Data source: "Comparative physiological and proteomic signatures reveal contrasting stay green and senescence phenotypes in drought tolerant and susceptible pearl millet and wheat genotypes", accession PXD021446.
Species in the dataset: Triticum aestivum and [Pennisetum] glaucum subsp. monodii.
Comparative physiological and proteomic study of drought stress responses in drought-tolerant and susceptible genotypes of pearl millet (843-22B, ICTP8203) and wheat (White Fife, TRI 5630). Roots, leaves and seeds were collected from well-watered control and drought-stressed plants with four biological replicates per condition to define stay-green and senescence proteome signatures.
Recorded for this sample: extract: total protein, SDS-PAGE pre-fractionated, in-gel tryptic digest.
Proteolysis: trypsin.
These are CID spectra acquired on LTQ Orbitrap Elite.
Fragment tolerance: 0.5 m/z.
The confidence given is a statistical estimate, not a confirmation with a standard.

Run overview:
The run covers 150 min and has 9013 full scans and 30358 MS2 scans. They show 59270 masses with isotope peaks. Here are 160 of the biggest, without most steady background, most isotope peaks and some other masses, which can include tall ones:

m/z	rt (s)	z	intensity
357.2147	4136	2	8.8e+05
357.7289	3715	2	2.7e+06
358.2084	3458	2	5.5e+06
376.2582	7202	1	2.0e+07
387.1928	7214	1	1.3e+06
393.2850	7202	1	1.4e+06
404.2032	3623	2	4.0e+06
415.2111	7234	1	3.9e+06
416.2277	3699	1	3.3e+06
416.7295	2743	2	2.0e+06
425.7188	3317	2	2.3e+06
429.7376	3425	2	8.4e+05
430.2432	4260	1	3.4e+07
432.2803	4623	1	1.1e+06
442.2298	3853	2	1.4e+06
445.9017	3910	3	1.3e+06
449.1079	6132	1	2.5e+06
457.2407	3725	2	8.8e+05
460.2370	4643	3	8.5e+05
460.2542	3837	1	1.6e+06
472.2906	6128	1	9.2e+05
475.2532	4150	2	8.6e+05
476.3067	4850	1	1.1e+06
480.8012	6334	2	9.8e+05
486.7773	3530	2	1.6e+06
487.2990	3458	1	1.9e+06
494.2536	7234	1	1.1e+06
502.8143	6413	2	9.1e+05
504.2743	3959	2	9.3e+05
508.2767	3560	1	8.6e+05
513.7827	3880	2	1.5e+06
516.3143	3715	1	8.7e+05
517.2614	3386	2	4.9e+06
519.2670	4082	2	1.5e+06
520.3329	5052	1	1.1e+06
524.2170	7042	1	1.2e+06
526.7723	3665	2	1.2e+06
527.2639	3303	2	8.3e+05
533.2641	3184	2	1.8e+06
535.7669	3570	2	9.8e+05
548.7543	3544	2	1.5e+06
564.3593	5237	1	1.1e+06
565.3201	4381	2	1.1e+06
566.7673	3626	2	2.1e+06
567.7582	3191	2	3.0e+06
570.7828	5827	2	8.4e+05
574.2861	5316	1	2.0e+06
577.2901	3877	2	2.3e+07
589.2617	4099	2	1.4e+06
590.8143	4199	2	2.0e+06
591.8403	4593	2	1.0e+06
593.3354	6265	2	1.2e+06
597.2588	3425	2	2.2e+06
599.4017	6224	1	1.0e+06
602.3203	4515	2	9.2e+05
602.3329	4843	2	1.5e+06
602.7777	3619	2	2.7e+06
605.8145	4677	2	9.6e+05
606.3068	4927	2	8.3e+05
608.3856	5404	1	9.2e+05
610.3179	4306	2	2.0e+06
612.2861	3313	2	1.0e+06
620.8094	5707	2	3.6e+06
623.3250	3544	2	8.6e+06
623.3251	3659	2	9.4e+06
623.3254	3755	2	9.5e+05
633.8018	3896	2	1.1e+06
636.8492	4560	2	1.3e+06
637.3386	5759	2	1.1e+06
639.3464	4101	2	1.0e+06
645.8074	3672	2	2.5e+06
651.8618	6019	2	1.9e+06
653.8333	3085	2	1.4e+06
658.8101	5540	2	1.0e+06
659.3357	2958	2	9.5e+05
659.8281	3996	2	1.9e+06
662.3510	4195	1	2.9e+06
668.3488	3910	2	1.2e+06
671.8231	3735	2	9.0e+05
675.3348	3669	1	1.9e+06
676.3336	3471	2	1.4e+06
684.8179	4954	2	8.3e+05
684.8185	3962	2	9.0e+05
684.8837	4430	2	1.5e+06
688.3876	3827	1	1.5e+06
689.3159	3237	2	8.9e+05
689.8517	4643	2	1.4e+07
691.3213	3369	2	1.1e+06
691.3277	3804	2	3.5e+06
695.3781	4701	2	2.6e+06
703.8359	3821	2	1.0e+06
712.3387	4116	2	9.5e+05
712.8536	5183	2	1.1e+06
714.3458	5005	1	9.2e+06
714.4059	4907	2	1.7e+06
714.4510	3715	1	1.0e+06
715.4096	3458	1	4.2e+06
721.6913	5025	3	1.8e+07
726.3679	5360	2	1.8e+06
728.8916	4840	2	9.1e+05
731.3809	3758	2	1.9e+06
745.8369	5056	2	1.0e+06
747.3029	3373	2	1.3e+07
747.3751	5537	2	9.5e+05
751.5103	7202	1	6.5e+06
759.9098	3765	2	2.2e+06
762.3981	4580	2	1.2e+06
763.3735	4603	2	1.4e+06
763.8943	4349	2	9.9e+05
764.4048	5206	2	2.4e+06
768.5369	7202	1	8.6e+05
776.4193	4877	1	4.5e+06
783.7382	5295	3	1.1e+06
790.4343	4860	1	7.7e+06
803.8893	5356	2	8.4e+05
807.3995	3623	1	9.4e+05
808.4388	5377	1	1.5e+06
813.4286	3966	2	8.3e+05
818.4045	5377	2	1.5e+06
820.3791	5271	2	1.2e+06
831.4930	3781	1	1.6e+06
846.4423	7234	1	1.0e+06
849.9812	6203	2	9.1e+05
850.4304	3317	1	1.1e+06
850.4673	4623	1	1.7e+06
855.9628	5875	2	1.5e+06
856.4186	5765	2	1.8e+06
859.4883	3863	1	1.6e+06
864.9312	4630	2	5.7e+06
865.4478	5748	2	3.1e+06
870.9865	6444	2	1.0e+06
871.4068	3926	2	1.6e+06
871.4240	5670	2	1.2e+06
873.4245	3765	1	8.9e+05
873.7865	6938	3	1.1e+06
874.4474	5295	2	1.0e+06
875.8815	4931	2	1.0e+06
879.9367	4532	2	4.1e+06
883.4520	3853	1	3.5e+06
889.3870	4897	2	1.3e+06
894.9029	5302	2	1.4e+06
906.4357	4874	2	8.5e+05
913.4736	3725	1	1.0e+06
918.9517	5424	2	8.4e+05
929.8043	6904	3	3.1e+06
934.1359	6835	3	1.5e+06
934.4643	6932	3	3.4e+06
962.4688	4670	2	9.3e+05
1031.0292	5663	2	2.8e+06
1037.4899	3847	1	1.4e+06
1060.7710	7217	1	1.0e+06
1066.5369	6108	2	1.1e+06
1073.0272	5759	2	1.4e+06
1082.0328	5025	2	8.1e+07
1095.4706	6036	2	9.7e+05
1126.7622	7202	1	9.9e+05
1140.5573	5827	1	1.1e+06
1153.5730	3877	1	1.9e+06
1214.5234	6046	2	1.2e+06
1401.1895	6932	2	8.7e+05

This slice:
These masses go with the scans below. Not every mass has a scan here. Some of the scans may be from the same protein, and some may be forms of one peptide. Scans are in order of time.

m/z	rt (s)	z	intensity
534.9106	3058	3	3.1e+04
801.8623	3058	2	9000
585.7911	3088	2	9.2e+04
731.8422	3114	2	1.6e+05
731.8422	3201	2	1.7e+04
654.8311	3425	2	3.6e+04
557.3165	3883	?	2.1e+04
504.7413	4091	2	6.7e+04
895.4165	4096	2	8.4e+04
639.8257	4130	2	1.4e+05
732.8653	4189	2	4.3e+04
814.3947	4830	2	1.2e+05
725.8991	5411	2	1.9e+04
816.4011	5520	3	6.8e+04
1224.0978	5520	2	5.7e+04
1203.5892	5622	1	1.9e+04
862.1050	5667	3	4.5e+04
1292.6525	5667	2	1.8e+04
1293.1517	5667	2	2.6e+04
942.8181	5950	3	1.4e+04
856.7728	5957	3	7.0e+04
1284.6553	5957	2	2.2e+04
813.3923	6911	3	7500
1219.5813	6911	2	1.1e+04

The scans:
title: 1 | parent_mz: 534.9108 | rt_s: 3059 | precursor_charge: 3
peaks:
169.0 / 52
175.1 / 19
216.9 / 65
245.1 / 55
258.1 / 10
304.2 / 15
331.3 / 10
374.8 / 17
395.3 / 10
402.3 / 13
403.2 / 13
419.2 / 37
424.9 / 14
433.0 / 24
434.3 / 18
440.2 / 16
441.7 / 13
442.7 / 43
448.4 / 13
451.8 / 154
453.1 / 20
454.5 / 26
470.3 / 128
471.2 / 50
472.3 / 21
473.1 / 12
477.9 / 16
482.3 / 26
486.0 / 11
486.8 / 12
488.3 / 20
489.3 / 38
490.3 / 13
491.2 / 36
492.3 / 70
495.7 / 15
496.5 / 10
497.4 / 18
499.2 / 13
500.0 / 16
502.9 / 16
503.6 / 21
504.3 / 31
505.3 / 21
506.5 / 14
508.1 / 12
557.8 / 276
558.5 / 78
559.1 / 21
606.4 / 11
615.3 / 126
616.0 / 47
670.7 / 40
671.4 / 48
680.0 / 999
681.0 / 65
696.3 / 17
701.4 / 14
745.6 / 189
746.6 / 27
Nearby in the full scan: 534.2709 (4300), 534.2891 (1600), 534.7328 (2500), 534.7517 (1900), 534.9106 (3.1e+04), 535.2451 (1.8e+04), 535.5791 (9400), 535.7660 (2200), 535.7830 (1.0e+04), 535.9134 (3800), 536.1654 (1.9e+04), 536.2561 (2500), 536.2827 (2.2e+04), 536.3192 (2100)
Top candidate: LMEDPDQRDEAQR
Estimated confidence: 95%
Identified fragments:
ion	m/z
b2	245.1
y7^2	451.8
b4	489.3
b4 iso1	490.3
y9^2	557.8
y10^2 or b10^2	615.3
y11^2	680.0
y12^2	745.6

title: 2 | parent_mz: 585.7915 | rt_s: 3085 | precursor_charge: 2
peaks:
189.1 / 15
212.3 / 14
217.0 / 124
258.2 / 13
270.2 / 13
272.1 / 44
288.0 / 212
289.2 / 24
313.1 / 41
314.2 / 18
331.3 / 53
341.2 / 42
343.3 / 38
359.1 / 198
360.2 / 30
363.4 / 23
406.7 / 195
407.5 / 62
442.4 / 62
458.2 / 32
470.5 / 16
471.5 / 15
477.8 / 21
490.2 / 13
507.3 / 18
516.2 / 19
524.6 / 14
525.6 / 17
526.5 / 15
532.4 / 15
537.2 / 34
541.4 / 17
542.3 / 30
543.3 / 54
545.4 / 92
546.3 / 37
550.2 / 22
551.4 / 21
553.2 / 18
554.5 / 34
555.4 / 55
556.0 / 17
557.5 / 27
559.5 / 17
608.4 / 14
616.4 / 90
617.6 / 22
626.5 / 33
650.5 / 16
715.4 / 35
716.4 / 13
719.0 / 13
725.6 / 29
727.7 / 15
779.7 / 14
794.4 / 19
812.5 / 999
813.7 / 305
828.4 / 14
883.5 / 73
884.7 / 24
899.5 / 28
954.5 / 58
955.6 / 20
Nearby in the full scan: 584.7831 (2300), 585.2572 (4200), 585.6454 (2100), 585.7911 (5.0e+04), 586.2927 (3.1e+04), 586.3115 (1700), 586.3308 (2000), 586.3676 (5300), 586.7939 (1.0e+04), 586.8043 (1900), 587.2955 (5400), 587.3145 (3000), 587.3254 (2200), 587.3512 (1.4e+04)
Top candidate: TDAAPVASDAPR
Estimated confidence: 99%
Identified fragments:
ion	m/z
b2	217.0
y2	272.1
b3	288.0
a4	331.3
b4-H2O	341.2
y3	343.3
b4	359.1
b4 iso1	360.2
y8^2	406.7
y9^2	442.4
y4	458.2
y10^2	477.8
y5	545.4
y5 iso1	546.3
b6	555.4
y6	616.4
y6 iso1	617.6
b7	626.5
y7	715.4
y7 iso1	716.4
y8	812.5
y8 iso1	813.7
y9	883.5
y9 iso1	884.7
b10	899.5
y10	954.5
y10 iso1	955.6

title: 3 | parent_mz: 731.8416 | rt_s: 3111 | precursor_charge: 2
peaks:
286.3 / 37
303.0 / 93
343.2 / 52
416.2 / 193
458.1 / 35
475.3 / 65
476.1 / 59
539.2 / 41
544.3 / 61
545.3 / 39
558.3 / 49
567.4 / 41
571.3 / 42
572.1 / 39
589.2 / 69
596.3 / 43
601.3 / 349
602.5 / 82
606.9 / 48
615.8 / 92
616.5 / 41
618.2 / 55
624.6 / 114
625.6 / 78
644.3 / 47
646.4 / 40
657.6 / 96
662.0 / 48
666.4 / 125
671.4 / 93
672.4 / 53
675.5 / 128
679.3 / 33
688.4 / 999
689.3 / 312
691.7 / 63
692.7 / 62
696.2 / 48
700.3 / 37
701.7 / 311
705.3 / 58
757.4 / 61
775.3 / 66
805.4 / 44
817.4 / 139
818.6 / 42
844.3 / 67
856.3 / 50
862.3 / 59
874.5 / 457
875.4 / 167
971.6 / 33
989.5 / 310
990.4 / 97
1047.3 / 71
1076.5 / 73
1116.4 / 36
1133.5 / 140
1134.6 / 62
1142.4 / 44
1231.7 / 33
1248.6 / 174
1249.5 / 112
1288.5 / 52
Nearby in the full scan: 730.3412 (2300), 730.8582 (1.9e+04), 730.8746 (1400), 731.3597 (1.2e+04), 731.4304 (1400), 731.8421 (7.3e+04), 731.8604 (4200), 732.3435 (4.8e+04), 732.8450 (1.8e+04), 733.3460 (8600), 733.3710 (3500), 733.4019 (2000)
Top candidate: ITDGSDGESGQLQR
Estimated confidence: 99%
Identified fragments:
ion	m/z
y2	303.0
y3	416.2
y4	544.3
y11^2	567.4
b6-H2O	571.3
b6	589.2
y5	601.3
y5 iso1	602.5
y12-H2O^2	615.8
y12^2	624.6
b7	646.4
y13-H2O^2	666.4
y6-NH3	671.4
y6-NH3 iso1	672.4
y13^2	675.5
y6	688.4
y6 iso1	689.3
b8	775.3
y7	817.4
y7 iso1	818.6
b9-H2O	844.3
y8-H2O	856.3
b9	862.3
y8	874.5
y8 iso1	875.4
y9	989.5
y9 iso1	990.4
b11	1047.3
y10	1076.5
y11-NH3	1116.4
y11	1133.5
y11 iso1	1134.6
b12-H2O	1142.4
y12	1248.6
y12 iso1	1249.5
b13	1288.5

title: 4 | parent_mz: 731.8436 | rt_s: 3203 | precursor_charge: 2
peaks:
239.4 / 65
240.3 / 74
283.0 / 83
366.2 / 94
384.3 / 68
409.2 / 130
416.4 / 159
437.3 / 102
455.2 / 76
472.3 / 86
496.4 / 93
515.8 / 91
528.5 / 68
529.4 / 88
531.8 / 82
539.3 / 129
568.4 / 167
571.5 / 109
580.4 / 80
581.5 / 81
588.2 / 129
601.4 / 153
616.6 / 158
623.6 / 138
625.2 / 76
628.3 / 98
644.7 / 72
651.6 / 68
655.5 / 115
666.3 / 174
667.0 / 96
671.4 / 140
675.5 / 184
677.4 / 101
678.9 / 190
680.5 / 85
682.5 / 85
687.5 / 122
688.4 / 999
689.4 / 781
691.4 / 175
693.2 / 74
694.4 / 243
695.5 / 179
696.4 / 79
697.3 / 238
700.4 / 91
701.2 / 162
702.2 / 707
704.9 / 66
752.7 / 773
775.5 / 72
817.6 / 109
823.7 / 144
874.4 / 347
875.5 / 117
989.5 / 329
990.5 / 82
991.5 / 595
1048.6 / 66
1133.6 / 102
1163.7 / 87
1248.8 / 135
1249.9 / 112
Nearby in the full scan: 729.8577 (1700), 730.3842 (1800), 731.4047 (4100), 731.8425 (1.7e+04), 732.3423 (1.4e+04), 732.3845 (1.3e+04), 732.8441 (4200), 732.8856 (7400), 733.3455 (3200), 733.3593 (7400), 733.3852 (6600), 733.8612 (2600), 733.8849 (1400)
The same precursor as scan 3, but 2 min later. The peaks in common include that scan's y3, y5, y6, y7, y8, y9, y11 and y13^2.
Top candidate: ITDGSDGESGQLQR
Estimated confidence: 99%
Identified fragments:
ion	m/z
y7^2	409.2
y3	416.4
y5	601.4
b7-H2O	628.3
y6-NH3	671.4
y13^2	675.5
y6	688.4
b8	775.5
y7	817.6
y8	874.4
y8 iso1	875.5
y9	989.5
y9 iso1	990.5
y11	1133.6

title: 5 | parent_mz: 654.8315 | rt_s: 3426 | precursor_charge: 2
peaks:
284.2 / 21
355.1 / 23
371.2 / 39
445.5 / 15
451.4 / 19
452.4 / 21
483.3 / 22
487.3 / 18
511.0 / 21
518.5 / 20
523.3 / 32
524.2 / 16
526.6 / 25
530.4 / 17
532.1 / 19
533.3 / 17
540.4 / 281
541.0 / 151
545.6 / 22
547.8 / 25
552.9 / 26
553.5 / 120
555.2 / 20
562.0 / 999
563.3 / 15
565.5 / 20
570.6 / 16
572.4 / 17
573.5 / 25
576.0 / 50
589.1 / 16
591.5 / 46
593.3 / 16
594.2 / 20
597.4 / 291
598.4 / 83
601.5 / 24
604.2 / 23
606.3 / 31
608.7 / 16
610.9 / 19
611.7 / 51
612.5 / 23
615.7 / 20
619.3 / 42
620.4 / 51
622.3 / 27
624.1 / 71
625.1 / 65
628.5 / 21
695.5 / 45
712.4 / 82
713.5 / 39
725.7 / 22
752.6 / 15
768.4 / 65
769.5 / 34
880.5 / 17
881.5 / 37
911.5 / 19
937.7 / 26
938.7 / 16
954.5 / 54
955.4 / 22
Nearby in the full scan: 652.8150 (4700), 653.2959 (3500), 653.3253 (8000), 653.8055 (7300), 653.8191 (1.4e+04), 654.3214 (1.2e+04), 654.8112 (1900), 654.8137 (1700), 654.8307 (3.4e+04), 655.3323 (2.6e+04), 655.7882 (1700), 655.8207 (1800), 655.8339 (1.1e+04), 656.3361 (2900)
Top candidate: DAPAGEK[Carbamyl]PEPVR
Estimated confidence: 90%
Identified fragments:
ion	m/z
b3	284.2
b4	355.1
y3	371.2
y4-NH3	483.3
b6-H2O	523.3
y10^2	562.0
y5	597.4
y5 iso1	598.4
b7	712.4
b7 iso1	713.5
y6	768.4
y6 iso1	769.5
y8	954.5
y8 iso1	955.4

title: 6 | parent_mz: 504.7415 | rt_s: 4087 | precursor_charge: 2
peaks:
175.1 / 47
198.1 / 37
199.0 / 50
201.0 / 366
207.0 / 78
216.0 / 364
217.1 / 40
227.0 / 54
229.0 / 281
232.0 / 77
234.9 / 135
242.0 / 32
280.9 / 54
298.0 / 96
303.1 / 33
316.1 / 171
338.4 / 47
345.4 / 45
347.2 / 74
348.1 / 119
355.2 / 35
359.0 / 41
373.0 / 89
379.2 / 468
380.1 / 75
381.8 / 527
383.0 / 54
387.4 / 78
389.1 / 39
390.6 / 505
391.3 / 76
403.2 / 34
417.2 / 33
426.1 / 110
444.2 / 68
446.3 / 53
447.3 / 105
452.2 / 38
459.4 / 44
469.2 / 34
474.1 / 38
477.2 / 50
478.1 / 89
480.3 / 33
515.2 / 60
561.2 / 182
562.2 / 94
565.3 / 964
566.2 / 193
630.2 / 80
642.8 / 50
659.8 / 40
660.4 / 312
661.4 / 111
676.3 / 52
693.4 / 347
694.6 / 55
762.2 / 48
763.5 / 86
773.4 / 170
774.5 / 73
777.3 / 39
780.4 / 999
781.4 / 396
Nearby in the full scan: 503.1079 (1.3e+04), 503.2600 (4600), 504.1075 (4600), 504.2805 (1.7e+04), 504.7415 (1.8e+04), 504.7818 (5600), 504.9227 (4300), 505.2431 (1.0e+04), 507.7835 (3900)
Top candidate: DLSQADFGR
Estimated confidence: 99%
Identified fragments:
ion	m/z
y1	175.1
a2	201.0
b2	229.0
b3	316.1
y6^2	347.2
y3	379.2
y3 iso1	380.1
y7^2	390.6
b4-H2O	426.1
b4	444.2
y8^2	447.3
y4-NH3	477.2
b5	515.2
y5	565.3
y5 iso1	566.2
b6	630.2
y6-NH3	676.3
y6	693.4
y6 iso1	694.6
y7-H2O	762.2
b7	777.3
y7	780.4
y7 iso1	781.4

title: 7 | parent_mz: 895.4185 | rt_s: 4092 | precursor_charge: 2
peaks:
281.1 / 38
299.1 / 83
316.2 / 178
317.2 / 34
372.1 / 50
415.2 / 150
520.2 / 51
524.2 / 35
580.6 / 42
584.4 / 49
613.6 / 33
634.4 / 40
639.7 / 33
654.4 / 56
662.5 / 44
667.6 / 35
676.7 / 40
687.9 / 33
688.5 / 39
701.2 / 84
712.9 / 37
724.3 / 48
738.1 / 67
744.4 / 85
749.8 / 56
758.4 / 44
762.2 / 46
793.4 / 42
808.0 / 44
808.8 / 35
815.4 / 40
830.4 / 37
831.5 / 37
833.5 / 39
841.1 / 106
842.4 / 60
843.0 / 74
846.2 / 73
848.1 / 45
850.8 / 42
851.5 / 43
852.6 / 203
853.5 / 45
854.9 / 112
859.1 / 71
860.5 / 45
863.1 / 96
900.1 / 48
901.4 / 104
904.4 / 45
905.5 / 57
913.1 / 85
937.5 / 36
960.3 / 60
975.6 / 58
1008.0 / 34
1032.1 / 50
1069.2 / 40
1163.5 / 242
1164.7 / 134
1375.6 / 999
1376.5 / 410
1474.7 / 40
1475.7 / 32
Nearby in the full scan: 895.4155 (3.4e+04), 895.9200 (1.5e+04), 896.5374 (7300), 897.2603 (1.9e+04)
Top candidate: SGK[Carbamyl]VPDPESTDNPEFK
Estimated confidence: 50%
Also possible: [Carbamyl]-SGKVPDPESTDNPEFK 40%
These differ only in where the modification sits.
Identified fragments, taking the likeliest candidate:
ion	m/z
b3-NH3	299.1
b3	316.2
b4	415.2
y4	520.2
y5	634.4
y12^2	688.5
b7	724.3
y8	937.5
y10	1163.5
y12	1375.6
y12 iso1	1376.5
y13	1474.7
y13 iso1	1475.7

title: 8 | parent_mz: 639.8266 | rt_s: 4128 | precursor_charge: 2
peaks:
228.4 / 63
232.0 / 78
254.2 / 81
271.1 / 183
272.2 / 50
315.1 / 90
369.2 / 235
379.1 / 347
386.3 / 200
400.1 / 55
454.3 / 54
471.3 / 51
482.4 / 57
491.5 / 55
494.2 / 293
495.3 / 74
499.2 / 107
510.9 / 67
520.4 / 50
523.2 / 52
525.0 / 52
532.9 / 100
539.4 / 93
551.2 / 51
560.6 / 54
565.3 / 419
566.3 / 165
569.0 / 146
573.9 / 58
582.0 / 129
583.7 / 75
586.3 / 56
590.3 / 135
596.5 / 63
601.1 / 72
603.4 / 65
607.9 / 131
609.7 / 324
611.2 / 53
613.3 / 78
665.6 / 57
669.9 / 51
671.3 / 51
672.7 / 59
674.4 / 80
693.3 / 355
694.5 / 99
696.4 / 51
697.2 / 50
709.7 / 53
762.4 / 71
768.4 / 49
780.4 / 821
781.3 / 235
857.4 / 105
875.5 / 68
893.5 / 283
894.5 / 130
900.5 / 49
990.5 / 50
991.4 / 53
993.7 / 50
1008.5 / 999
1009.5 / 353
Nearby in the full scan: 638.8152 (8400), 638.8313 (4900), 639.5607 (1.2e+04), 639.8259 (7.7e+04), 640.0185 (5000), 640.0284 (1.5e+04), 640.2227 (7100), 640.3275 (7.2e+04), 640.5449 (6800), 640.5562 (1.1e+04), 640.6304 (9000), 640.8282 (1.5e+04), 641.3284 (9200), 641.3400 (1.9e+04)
Compared with scan 6, this peptide measures about 270.17 Da heavier. Recurring here: scan 6's y3, y5, y6 and y7. Shifted by that mass: that scan's b2 to 499.2 (b4 here), b3 to 586.3 (b5 here), b6 to 900.5 (b8 here).
Top candidate: VK[Carbamyl]DLSQADFGR
Estimated confidence: 90%
Identified fragments:
ion	m/z
y2	232.0
b2-NH3	254.2
b2	271.1
b3-NH3	369.2
y3	379.1
b3	386.3
a4	471.3
b4-NH3	482.4
y4	494.2
y4 iso1	495.3
b4	499.2
y5	565.3
y5 iso1	566.3
b5	586.3
y10^2	590.3
y6	693.3
y6 iso1	694.5
b6-H2O	696.4
y7-H2O	762.4
b7-NH3	768.4
y7	780.4
y7 iso1	781.3
y8-H2O	875.5
y8	893.5
y8 iso1	894.5
b8	900.5
y9-H2O	990.5
y9-NH3	991.4
y9	1008.5
y9 iso1	1009.5

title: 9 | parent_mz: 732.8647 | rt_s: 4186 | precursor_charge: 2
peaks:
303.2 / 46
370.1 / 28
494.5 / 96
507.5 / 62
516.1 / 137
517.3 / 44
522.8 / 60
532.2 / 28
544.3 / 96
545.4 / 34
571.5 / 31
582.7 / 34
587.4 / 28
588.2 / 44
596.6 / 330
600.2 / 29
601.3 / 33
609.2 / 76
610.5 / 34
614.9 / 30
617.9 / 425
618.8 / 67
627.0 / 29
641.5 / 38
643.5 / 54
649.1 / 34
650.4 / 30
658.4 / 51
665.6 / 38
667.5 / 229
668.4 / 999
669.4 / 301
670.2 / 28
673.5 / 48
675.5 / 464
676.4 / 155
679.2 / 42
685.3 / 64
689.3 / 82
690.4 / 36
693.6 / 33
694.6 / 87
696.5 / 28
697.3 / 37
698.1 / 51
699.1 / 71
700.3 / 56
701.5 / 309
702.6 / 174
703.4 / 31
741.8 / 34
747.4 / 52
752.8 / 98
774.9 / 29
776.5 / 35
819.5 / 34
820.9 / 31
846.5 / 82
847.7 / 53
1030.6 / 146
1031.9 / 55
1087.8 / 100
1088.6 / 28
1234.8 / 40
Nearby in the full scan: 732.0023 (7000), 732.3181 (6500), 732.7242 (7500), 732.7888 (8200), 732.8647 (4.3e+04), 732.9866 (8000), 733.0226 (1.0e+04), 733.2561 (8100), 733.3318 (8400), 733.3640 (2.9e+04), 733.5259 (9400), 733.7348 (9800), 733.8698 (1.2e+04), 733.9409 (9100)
Top candidate: TEFGPSQPFK[Carbamyl]GAR
Estimated confidence: 55%
Also possible: another sequence or form 45%
Identified fragments:
ion	m/z
y3	303.2
y9^2	516.1
b5	532.2
y10^2	544.3
b6-H2O	601.3
y11^2	617.9
y6-NH3	701.5
y6-NH3 iso1	702.6
b7	747.4
y7	846.5
y9	1030.6
y10	1087.8
y10 iso1	1088.6
y11	1234.8

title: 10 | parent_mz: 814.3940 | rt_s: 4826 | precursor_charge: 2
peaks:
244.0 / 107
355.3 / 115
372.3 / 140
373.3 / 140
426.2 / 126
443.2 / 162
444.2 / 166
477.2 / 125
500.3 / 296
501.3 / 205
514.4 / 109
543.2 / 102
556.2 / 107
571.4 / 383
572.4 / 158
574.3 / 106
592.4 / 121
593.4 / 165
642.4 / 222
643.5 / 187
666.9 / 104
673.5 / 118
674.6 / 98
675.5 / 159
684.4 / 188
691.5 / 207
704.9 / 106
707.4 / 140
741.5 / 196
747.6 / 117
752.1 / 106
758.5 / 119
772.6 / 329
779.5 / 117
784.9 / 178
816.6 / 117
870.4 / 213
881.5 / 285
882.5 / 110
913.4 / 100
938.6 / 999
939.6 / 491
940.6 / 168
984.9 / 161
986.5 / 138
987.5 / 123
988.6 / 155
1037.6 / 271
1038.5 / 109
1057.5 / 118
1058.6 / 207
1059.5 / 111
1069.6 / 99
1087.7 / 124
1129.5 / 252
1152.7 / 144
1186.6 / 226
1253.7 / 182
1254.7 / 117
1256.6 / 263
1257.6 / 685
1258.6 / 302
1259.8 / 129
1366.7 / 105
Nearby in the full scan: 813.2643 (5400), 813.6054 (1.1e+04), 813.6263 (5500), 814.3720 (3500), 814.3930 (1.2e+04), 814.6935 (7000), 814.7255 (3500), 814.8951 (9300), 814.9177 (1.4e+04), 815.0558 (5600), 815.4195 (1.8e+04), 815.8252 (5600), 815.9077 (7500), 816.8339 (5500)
Top candidate: [Acetyl]-ADVDVDTEVAAGAQPK
Estimated confidence: 99%
Identified fragments:
ion	m/z
y3-NH3	355.3
y3	372.3
y4-NH3 or b4-NH3	426.2
b4 or y4	443.2
y5	500.3
a5	514.4
y6	571.4
y6 iso1	572.4
y12^2	593.4
y7	642.4
y8	741.5
y9 or b8-NH3	870.4
b9	986.5
b10	1057.5
y11-NH3	1069.6
b13	1256.6

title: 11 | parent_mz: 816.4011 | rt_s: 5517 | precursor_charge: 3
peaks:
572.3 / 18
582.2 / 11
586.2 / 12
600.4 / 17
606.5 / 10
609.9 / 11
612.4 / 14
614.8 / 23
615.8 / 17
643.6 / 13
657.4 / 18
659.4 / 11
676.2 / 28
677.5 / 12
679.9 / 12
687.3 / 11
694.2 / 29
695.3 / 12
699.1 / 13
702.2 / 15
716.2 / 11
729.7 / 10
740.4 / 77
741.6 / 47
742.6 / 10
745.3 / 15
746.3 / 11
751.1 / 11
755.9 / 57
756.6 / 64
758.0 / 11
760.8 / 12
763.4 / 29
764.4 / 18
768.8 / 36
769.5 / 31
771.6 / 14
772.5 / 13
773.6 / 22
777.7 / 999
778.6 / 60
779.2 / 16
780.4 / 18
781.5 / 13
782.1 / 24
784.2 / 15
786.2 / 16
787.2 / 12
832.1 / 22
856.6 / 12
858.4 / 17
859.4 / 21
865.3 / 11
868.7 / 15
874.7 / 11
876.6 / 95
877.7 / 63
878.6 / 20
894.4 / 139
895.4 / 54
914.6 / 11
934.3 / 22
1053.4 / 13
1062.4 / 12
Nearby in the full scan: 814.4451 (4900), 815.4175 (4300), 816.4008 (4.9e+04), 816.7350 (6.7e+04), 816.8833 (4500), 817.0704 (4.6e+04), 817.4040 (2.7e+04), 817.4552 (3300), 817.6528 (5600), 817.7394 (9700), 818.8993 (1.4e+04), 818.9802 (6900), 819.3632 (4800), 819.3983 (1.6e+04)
Top candidate: SQSDYISIPVEGPYK[Carbamyl]PAAYRY
Estimated confidence: 30%
Also possible: another sequence or form 70%
Identified fragments:
ion	m/z
y10^2	614.8
b6-H2O	676.2
b6	694.2
b6 iso1	695.3
y6	740.4
y6 iso1	741.6
b7-H2O	763.4
b7-H2O iso1	764.4
y13^2	777.7
b8-H2O	876.6

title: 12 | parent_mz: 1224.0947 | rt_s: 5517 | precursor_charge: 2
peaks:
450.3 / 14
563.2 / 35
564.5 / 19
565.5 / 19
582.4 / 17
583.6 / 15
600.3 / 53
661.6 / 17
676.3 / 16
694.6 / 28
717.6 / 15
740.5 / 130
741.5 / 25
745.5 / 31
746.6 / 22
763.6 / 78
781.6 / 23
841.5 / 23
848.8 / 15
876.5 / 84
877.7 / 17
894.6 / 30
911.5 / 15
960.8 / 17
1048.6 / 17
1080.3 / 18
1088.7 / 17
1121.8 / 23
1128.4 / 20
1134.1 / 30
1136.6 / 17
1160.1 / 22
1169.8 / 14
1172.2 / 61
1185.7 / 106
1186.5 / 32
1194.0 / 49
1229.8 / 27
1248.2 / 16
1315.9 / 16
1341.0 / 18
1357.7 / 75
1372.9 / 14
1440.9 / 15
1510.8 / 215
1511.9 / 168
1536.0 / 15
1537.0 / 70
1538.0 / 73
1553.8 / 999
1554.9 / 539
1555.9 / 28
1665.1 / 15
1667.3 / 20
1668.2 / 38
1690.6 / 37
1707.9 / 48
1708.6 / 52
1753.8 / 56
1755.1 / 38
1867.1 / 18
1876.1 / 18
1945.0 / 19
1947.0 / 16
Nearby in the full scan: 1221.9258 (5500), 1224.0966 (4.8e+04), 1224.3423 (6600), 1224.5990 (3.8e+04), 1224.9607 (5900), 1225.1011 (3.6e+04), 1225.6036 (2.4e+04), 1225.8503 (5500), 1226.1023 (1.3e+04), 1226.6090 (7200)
Top candidate: SQSDYISIPVEGPYK[Carbamyl]PAAYRY
Estimated confidence: 30%
Also possible: another sequence or form 70%
Identified fragments:
ion	m/z
b5-H2O	563.2
b6	694.6
y6	740.5
y6 iso1	741.5
b7-H2O	763.6
b7	781.6
b8-H2O	876.5
b8-H2O iso1	877.7
y11	1357.7
y13	1553.8
y13 iso1	1554.9
b15	1707.9
y15	1753.8
b18	1947.0

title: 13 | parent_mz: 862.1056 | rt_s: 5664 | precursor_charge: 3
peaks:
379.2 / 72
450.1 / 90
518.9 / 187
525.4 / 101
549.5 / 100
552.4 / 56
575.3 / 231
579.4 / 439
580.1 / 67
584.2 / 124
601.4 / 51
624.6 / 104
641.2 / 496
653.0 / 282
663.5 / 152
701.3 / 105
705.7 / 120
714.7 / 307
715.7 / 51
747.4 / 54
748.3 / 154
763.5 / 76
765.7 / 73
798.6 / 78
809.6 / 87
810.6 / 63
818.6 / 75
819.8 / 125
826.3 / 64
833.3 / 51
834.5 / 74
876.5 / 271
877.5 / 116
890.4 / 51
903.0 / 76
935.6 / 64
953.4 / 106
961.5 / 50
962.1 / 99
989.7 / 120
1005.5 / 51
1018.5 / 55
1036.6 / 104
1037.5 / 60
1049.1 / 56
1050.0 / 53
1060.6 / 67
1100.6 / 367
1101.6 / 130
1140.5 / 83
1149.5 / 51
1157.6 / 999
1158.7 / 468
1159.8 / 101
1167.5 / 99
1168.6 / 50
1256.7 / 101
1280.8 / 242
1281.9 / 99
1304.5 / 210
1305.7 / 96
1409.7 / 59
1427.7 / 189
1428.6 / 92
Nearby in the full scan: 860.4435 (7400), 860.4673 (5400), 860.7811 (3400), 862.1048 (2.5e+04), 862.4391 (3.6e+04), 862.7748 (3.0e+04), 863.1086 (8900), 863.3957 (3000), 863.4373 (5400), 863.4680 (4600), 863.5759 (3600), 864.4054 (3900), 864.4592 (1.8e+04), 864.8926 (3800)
Top candidate: LYQM[Oxidation]QESGTLLFPAINVNDSVTK
Estimated confidence: 99%
Identified fragments:
ion	m/z
y5	549.5
b4	552.4
y11^2	579.4
b11^2	641.2
y12^2	653.0
y6	663.5
b12-H2O^2	705.7
b12^2	714.7
b14^2	798.6
b6	809.6
y8	876.5
y8 iso1	877.5
b16-H2O^2	903.0
b8	953.4
b17^2	961.5
y9	989.7
b18^2	1018.5
b9-H2O	1036.6
y10	1060.6
b10-H2O	1149.5
y11	1157.6
y11 iso1	1158.7
b10	1167.5
b10 iso1	1168.6
b11	1280.8
b11 iso1	1281.9
y12	1304.5
y12 iso1	1305.7
b12-H2O	1409.7
b12	1427.7
b12 iso1	1428.6

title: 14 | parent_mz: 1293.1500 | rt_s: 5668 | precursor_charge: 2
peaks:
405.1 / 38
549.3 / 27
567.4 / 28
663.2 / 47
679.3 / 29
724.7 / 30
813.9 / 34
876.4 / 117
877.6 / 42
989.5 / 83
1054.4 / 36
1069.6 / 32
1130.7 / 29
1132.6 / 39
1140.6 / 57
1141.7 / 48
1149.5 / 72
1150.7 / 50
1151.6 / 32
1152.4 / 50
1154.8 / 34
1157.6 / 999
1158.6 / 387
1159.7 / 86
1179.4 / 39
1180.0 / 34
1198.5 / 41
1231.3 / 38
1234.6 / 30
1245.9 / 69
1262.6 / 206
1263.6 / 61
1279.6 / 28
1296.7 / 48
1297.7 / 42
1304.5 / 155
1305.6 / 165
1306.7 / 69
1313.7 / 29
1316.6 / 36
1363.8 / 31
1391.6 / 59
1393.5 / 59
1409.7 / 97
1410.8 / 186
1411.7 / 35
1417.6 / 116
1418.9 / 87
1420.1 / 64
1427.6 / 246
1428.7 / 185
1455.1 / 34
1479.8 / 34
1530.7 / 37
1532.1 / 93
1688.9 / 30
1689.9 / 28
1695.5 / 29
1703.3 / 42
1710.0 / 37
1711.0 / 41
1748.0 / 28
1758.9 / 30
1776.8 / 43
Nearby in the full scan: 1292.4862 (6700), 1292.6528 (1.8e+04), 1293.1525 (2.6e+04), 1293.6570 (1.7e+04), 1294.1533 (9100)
Top candidate: LYQM[Oxidation]QESGTLLFPAINVNDSVTK via the M+1 peak
Estimated confidence: 80%
Also possible: LYQM[Oxidation]QESGTLLFPAIN[Deamidated]VNDSVTK 10%
Either deamidation, or the instrument picked a heavier isotope.
Identified fragments, taking the likeliest candidate:
ion	m/z
b3	405.1
y5	549.3
y8	876.4
y8 iso1	877.6
y9	989.5
b9	1054.4
y11-NH3	1140.6
y11-NH3 iso1	1141.7
b10-H2O	1149.5
b10-H2O iso1	1150.7
y11	1157.6
y11 iso1	1158.6
b11-H2O	1262.6
y12	1304.5
b12-H2O	1409.7
y13	1417.6
b12	1427.6
b12 iso1	1428.7
y14	1530.7
y16	1688.9
y16 iso1	1689.9
y17-NH3	1758.9

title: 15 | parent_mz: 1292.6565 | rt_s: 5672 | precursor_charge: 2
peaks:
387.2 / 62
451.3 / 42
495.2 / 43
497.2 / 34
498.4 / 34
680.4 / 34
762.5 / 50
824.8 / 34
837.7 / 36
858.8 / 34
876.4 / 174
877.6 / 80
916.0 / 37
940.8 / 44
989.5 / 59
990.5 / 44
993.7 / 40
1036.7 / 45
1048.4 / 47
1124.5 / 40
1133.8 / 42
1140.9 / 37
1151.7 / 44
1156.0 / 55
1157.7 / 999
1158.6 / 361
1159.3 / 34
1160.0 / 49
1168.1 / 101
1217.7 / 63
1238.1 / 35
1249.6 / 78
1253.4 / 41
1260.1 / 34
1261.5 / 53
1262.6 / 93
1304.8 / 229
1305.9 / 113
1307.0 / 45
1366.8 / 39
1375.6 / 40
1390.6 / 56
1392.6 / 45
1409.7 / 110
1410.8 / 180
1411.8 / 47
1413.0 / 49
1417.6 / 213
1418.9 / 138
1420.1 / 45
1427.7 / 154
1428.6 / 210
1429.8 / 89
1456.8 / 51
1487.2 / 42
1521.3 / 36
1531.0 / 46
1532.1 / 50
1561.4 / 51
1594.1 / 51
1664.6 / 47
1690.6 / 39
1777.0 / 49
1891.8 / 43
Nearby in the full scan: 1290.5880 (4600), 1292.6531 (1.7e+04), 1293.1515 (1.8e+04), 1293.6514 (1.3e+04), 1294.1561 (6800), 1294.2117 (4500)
Same neutral mass as scan 13, in a different charge state and at about the same time. The peaks in common include that scan's b12, y8, y9, y11 and y12.
Top candidate: LYQM[Oxidation]QESGTLLFPAINVNDSVTK
Estimated confidence: 90%
Identified fragments:
ion	m/z
b3-H2O	387.2
b5	680.4
y7	762.5
y8	876.4
y8 iso1	877.6
y9	989.5
y9 iso1	990.5
y11	1157.7
y11 iso1	1158.6
b11-H2O	1262.6
y12	1304.8
y12 iso1	1305.9
b12-H2O	1409.7
b12-NH3	1410.8
b12-NH3 iso1	1411.8
y13	1417.6
b12	1427.7
y14	1531.0
y14 iso1	1532.1

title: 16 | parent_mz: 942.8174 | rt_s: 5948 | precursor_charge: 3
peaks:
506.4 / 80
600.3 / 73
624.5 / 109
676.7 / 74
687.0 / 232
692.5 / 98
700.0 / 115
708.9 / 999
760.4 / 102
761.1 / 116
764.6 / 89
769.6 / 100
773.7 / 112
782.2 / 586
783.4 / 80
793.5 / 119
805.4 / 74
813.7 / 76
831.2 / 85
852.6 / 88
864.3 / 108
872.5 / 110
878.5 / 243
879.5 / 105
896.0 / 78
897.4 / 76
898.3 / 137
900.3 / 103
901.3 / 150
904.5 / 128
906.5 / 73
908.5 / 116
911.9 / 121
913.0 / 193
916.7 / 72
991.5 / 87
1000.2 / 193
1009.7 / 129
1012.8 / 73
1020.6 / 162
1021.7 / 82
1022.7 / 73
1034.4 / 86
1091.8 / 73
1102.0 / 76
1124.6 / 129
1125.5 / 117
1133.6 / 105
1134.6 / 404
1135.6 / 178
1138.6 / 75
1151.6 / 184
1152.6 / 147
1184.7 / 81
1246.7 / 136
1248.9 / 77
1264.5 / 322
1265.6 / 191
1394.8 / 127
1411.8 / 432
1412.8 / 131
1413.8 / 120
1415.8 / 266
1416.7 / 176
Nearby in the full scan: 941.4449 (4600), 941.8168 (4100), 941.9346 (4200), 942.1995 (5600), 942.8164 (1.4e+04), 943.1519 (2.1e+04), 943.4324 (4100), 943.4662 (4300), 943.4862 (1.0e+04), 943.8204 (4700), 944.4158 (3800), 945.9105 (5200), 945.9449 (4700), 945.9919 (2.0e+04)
Top candidate: LYQMQESGTLLFPAINVNDSVTK[Carbamyl]SK
Estimated confidence: 35%
Also possible: another sequence or form 65%
Identified fragments:
ion	m/z
y4	506.4
y11^2	624.5
y6	692.5
y14^2	782.2
b6	793.5
y9	1020.6
y9 iso1	1021.7
b10-H2O	1133.6
y10	1134.6
y10 iso1	1135.6
b10	1151.6
b10 iso1	1152.6
b11-H2O	1246.7
b11	1264.5
b11 iso1	1265.6
b12	1411.8
b12 iso1	1412.8
y13	1415.8
y13 iso1	1416.7

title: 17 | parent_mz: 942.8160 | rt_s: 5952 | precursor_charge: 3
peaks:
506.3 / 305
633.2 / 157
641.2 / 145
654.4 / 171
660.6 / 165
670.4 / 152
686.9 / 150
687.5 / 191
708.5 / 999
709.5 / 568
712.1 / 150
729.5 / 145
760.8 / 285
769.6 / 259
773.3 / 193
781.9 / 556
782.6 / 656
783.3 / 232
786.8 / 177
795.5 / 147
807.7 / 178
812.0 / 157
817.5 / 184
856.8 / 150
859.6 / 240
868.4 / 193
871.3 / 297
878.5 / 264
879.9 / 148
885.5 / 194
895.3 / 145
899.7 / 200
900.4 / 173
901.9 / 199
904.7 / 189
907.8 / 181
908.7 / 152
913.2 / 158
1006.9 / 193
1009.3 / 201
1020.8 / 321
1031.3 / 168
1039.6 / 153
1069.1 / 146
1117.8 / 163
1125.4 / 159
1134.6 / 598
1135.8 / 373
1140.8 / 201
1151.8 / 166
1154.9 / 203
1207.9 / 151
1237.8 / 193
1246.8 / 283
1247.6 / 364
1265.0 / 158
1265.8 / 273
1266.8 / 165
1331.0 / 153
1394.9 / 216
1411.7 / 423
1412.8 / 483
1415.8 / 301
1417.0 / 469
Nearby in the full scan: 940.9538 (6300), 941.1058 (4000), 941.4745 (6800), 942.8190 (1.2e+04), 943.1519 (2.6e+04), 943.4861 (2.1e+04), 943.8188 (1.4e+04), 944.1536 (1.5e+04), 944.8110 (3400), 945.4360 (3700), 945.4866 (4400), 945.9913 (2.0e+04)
Top candidate: LYQMQESGTLLFPAINVNDSVTK[Carbamyl]SK
Estimated confidence: 35%
Also possible: another sequence or form 65%
Identified fragments:
ion	m/z
y4	506.3
y13^2	708.5
y14^2	781.9
y9	1020.8
y10	1134.6
y11	1247.6
b12	1411.7
y13	1415.8

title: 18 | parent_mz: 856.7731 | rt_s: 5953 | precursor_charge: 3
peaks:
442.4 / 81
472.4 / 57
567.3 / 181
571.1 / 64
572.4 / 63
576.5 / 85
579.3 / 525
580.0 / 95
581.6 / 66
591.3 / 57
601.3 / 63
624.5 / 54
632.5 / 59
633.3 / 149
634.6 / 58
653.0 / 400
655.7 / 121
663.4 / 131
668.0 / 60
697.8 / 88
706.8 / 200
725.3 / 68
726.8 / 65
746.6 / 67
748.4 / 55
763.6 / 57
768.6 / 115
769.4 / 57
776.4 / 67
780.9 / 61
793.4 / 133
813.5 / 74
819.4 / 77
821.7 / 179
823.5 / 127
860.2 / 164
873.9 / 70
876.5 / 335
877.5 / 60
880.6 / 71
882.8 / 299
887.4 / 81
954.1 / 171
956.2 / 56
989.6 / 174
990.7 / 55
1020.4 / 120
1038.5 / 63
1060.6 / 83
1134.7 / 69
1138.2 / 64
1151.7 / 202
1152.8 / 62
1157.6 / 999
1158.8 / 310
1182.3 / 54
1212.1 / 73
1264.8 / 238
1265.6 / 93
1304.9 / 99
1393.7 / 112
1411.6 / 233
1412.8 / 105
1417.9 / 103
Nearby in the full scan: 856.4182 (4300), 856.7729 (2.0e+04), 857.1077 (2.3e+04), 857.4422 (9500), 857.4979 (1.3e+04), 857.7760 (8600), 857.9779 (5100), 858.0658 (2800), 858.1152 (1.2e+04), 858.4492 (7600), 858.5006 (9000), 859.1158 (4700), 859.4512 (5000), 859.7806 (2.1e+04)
Against scan 13, the neutral mass is about 16.00 Da lighter. Recurring here: scan 13's y6, y8, y9, y10, y11, y11^2, y12 and y12^2. Moved by the same mass, divided by the ion's charge: that scan's b6 to 793.4, b10 to 1151.7, b11 to 1264.8, b11^2 to 633.3, b12^2 to 706.8.
Top candidate: LYQMQESGTLLFPAINVNDSVTK
Estimated confidence: 90%
Identified fragments:
ion	m/z
b10^2	576.5
y11^2	579.3
b11^2	633.3
y12^2	653.0
y6	663.4
b12^2	706.8
b6-NH3	776.4
b6	793.4
y8	876.5
y8 iso1	877.5
b7	880.6
y9	989.6
y9 iso1	990.7
b9	1038.5
y10	1060.6
b10	1151.7
b10 iso1	1152.8
y11	1157.6
y11 iso1	1158.8
b11	1264.8
b11 iso1	1265.6
y12	1304.9
y13	1417.9

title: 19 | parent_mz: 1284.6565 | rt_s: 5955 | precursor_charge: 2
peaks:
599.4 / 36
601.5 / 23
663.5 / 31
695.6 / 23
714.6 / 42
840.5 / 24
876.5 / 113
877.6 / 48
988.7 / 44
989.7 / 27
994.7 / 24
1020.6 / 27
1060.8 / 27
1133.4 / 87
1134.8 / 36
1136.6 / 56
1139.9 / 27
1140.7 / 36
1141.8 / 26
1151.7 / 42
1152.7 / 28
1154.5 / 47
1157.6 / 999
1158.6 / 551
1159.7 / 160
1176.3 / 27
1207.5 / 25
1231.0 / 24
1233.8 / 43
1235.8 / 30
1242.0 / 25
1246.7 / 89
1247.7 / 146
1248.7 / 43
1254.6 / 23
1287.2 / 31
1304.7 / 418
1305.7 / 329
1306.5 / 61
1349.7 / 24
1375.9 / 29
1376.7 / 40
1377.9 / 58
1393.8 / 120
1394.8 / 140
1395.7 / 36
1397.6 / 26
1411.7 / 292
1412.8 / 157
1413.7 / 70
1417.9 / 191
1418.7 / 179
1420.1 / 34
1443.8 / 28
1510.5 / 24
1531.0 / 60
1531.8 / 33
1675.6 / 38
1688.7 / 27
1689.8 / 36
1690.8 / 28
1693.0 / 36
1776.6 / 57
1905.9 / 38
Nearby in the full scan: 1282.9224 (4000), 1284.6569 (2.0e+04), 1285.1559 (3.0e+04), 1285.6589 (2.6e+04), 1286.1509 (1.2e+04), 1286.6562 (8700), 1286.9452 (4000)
Same neutral mass as scan 18, at another charge and at about the same time. Shared peaks include that scan's b10, y6, y8, y11, y12 and y13.
Top candidate: LYQMQESGTLLFPAINVNDSVTK
Estimated confidence: 90%
Identified fragments:
ion	m/z
y6	663.5
y8	876.5
y8 iso1	877.6
b9-H2O	1020.6
y11-NH3	1140.7
y11-NH3 iso1	1141.8
b10	1151.7
b10 iso1	1152.7
y11	1157.6
y11 iso1	1158.6
b11-H2O	1246.7
b11-NH3	1247.7
b11-NH3 iso1	1248.7
y12	1304.7
y12 iso1	1305.7
b12-H2O	1393.8
b12-NH3	1394.8
b12-NH3 iso1	1395.7
b12	1411.7
b12 iso1	1412.8
y13	1417.9
y13 iso1	1418.7
y14	1531.0
y14 iso1	1531.8
b15	1693.0
b17	1905.9

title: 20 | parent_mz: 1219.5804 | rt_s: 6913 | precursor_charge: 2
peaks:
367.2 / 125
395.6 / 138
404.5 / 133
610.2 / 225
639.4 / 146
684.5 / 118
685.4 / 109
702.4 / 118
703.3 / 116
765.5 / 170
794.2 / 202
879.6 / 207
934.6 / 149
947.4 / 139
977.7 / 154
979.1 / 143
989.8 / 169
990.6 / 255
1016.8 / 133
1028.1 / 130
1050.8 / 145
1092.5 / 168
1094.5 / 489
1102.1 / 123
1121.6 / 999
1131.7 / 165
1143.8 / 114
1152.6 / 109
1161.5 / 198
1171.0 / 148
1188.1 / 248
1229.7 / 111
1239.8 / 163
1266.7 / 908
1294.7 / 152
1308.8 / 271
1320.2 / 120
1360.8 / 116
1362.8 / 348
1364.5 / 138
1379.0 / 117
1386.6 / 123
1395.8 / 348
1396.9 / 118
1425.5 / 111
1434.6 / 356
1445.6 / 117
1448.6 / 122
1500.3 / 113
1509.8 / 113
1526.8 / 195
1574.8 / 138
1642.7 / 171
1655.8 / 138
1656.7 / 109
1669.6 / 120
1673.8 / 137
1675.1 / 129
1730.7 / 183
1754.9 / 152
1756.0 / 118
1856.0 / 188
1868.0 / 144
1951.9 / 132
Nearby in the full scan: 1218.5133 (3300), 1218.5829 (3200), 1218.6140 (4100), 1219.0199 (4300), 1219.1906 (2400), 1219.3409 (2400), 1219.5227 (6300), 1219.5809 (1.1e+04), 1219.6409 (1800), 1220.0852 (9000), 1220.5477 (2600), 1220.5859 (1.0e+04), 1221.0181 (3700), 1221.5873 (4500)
Top candidate: GVDLDALLDMSTDDLVQM[Oxidation]FPAR
Estimated confidence: 90%
Identified fragments:
ion	m/z
b7	684.5
y6	765.5
y16^2	934.6
y8	977.7
y11	1308.8
y12	1395.8
y12 iso1	1396.9
y13-NH3	1509.8
y13	1526.8
b15	1574.8
b16	1673.8
y15	1754.9
y15 iso1	1756.0
y16	1868.0

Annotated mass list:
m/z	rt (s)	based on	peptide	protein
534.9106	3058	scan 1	LMEDPDQRDEAQR	F1N21.17 (A0A3B6HX88)
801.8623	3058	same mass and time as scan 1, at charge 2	LMEDPDQRDEAQR	F1N21.17 (A0A3B6HX88)
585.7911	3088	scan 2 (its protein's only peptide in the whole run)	TDAAPVASDAPR	Glycosyltransferase (A0A9R1JKF6) (rests on one peptide)
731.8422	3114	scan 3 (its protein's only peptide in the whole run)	ITDGSDGESGQLQR	K Homology domain-containing protein (A0A9R1GBZ4) (rests on one peptide)
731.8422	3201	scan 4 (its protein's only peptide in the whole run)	ITDGSDGESGQLQR	K Homology domain-containing protein (A0A9R1GBZ4) (rests on one peptide)
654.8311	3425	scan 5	DAPAGEK[Carbamyl]PEPVR	Uncharacterized protein (W5ASA4)
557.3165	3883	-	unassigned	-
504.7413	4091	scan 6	DLSQADFGR	Adenosylhomocysteinase (A0A1D5UKX4)
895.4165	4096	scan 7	SGK[Carbamyl]VPDPESTDNPEFK (site uncertain)	Adenosylhomocysteinase (A0A1D5UKX4)
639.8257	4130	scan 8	VK[Carbamyl]DLSQADFGR	Adenosylhomocysteinase (A0A1D5UKX4)
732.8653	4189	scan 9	TEFGPSQPFK[Carbamyl]GAR (uncertain)	Adenosylhomocysteinase (A0A1D5UKX4), if the peptide is right
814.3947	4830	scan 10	[Acetyl]-ADVDVDTEVAAGAQPK	Uncharacterized protein (W5ASA4)
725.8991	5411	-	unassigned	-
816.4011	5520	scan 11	SQSDYISIPVEGPYK[Carbamyl]PAAYRY (only a guess)	Adenosylhomocysteinase (A0A1D5UKX4), if the peptide is right
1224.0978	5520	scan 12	SQSDYISIPVEGPYK[Carbamyl]PAAYRY (only a guess)	Adenosylhomocysteinase (A0A1D5UKX4), if the peptide is right
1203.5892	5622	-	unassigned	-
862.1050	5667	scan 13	LYQM[Oxidation]QESGTLLFPAINVNDSVTK	Adenosylhomocysteinase (A0A1D5UKX4)
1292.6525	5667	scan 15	LYQM[Oxidation]QESGTLLFPAINVNDSVTK	Adenosylhomocysteinase (A0A1D5UKX4)
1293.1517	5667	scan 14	LYQM[Oxidation]QESGTLLFPAINVNDSVTK via the M+1 peak (uncertain)	Adenosylhomocysteinase (A0A1D5UKX4)
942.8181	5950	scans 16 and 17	LYQMQESGTLLFPAINVNDSVTK[Carbamyl]SK (only a guess)	Adenosylhomocysteinase (A0A1D5UKX4), if the peptide is right
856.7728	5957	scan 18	LYQMQESGTLLFPAINVNDSVTK	Adenosylhomocysteinase (A0A1D5UKX4)
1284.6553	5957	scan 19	LYQMQESGTLLFPAINVNDSVTK	Adenosylhomocysteinase (A0A1D5UKX4)
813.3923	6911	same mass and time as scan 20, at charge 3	GVDLDALLDMSTDDLVQM[Oxidation]FPAR	Uncharacterized protein (W5ASA4)
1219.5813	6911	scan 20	GVDLDALLDMSTDDLVQM[Oxidation]FPAR	Uncharacterized protein (W5ASA4)

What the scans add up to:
- Scans 5, 10 and 20: 3 peptides of Uncharacterized protein (LOC123188641, W5ASA4, Triticum aestivum). These scans cover residues 2-17, 28-49 and 75-86 of its 154 residues.
- Scans 6, 7, 8, 13, 14, 15, 18 and 19: 4 peptides of Adenosylhomocysteinase (LOC123190642, A0A1D5UKX4, Triticum aestivum). These scans cover residues 16-26, 160-175 and 213-235 of its 485 residues. Scans 9, 11, 12, 16 and 17 may belong here too.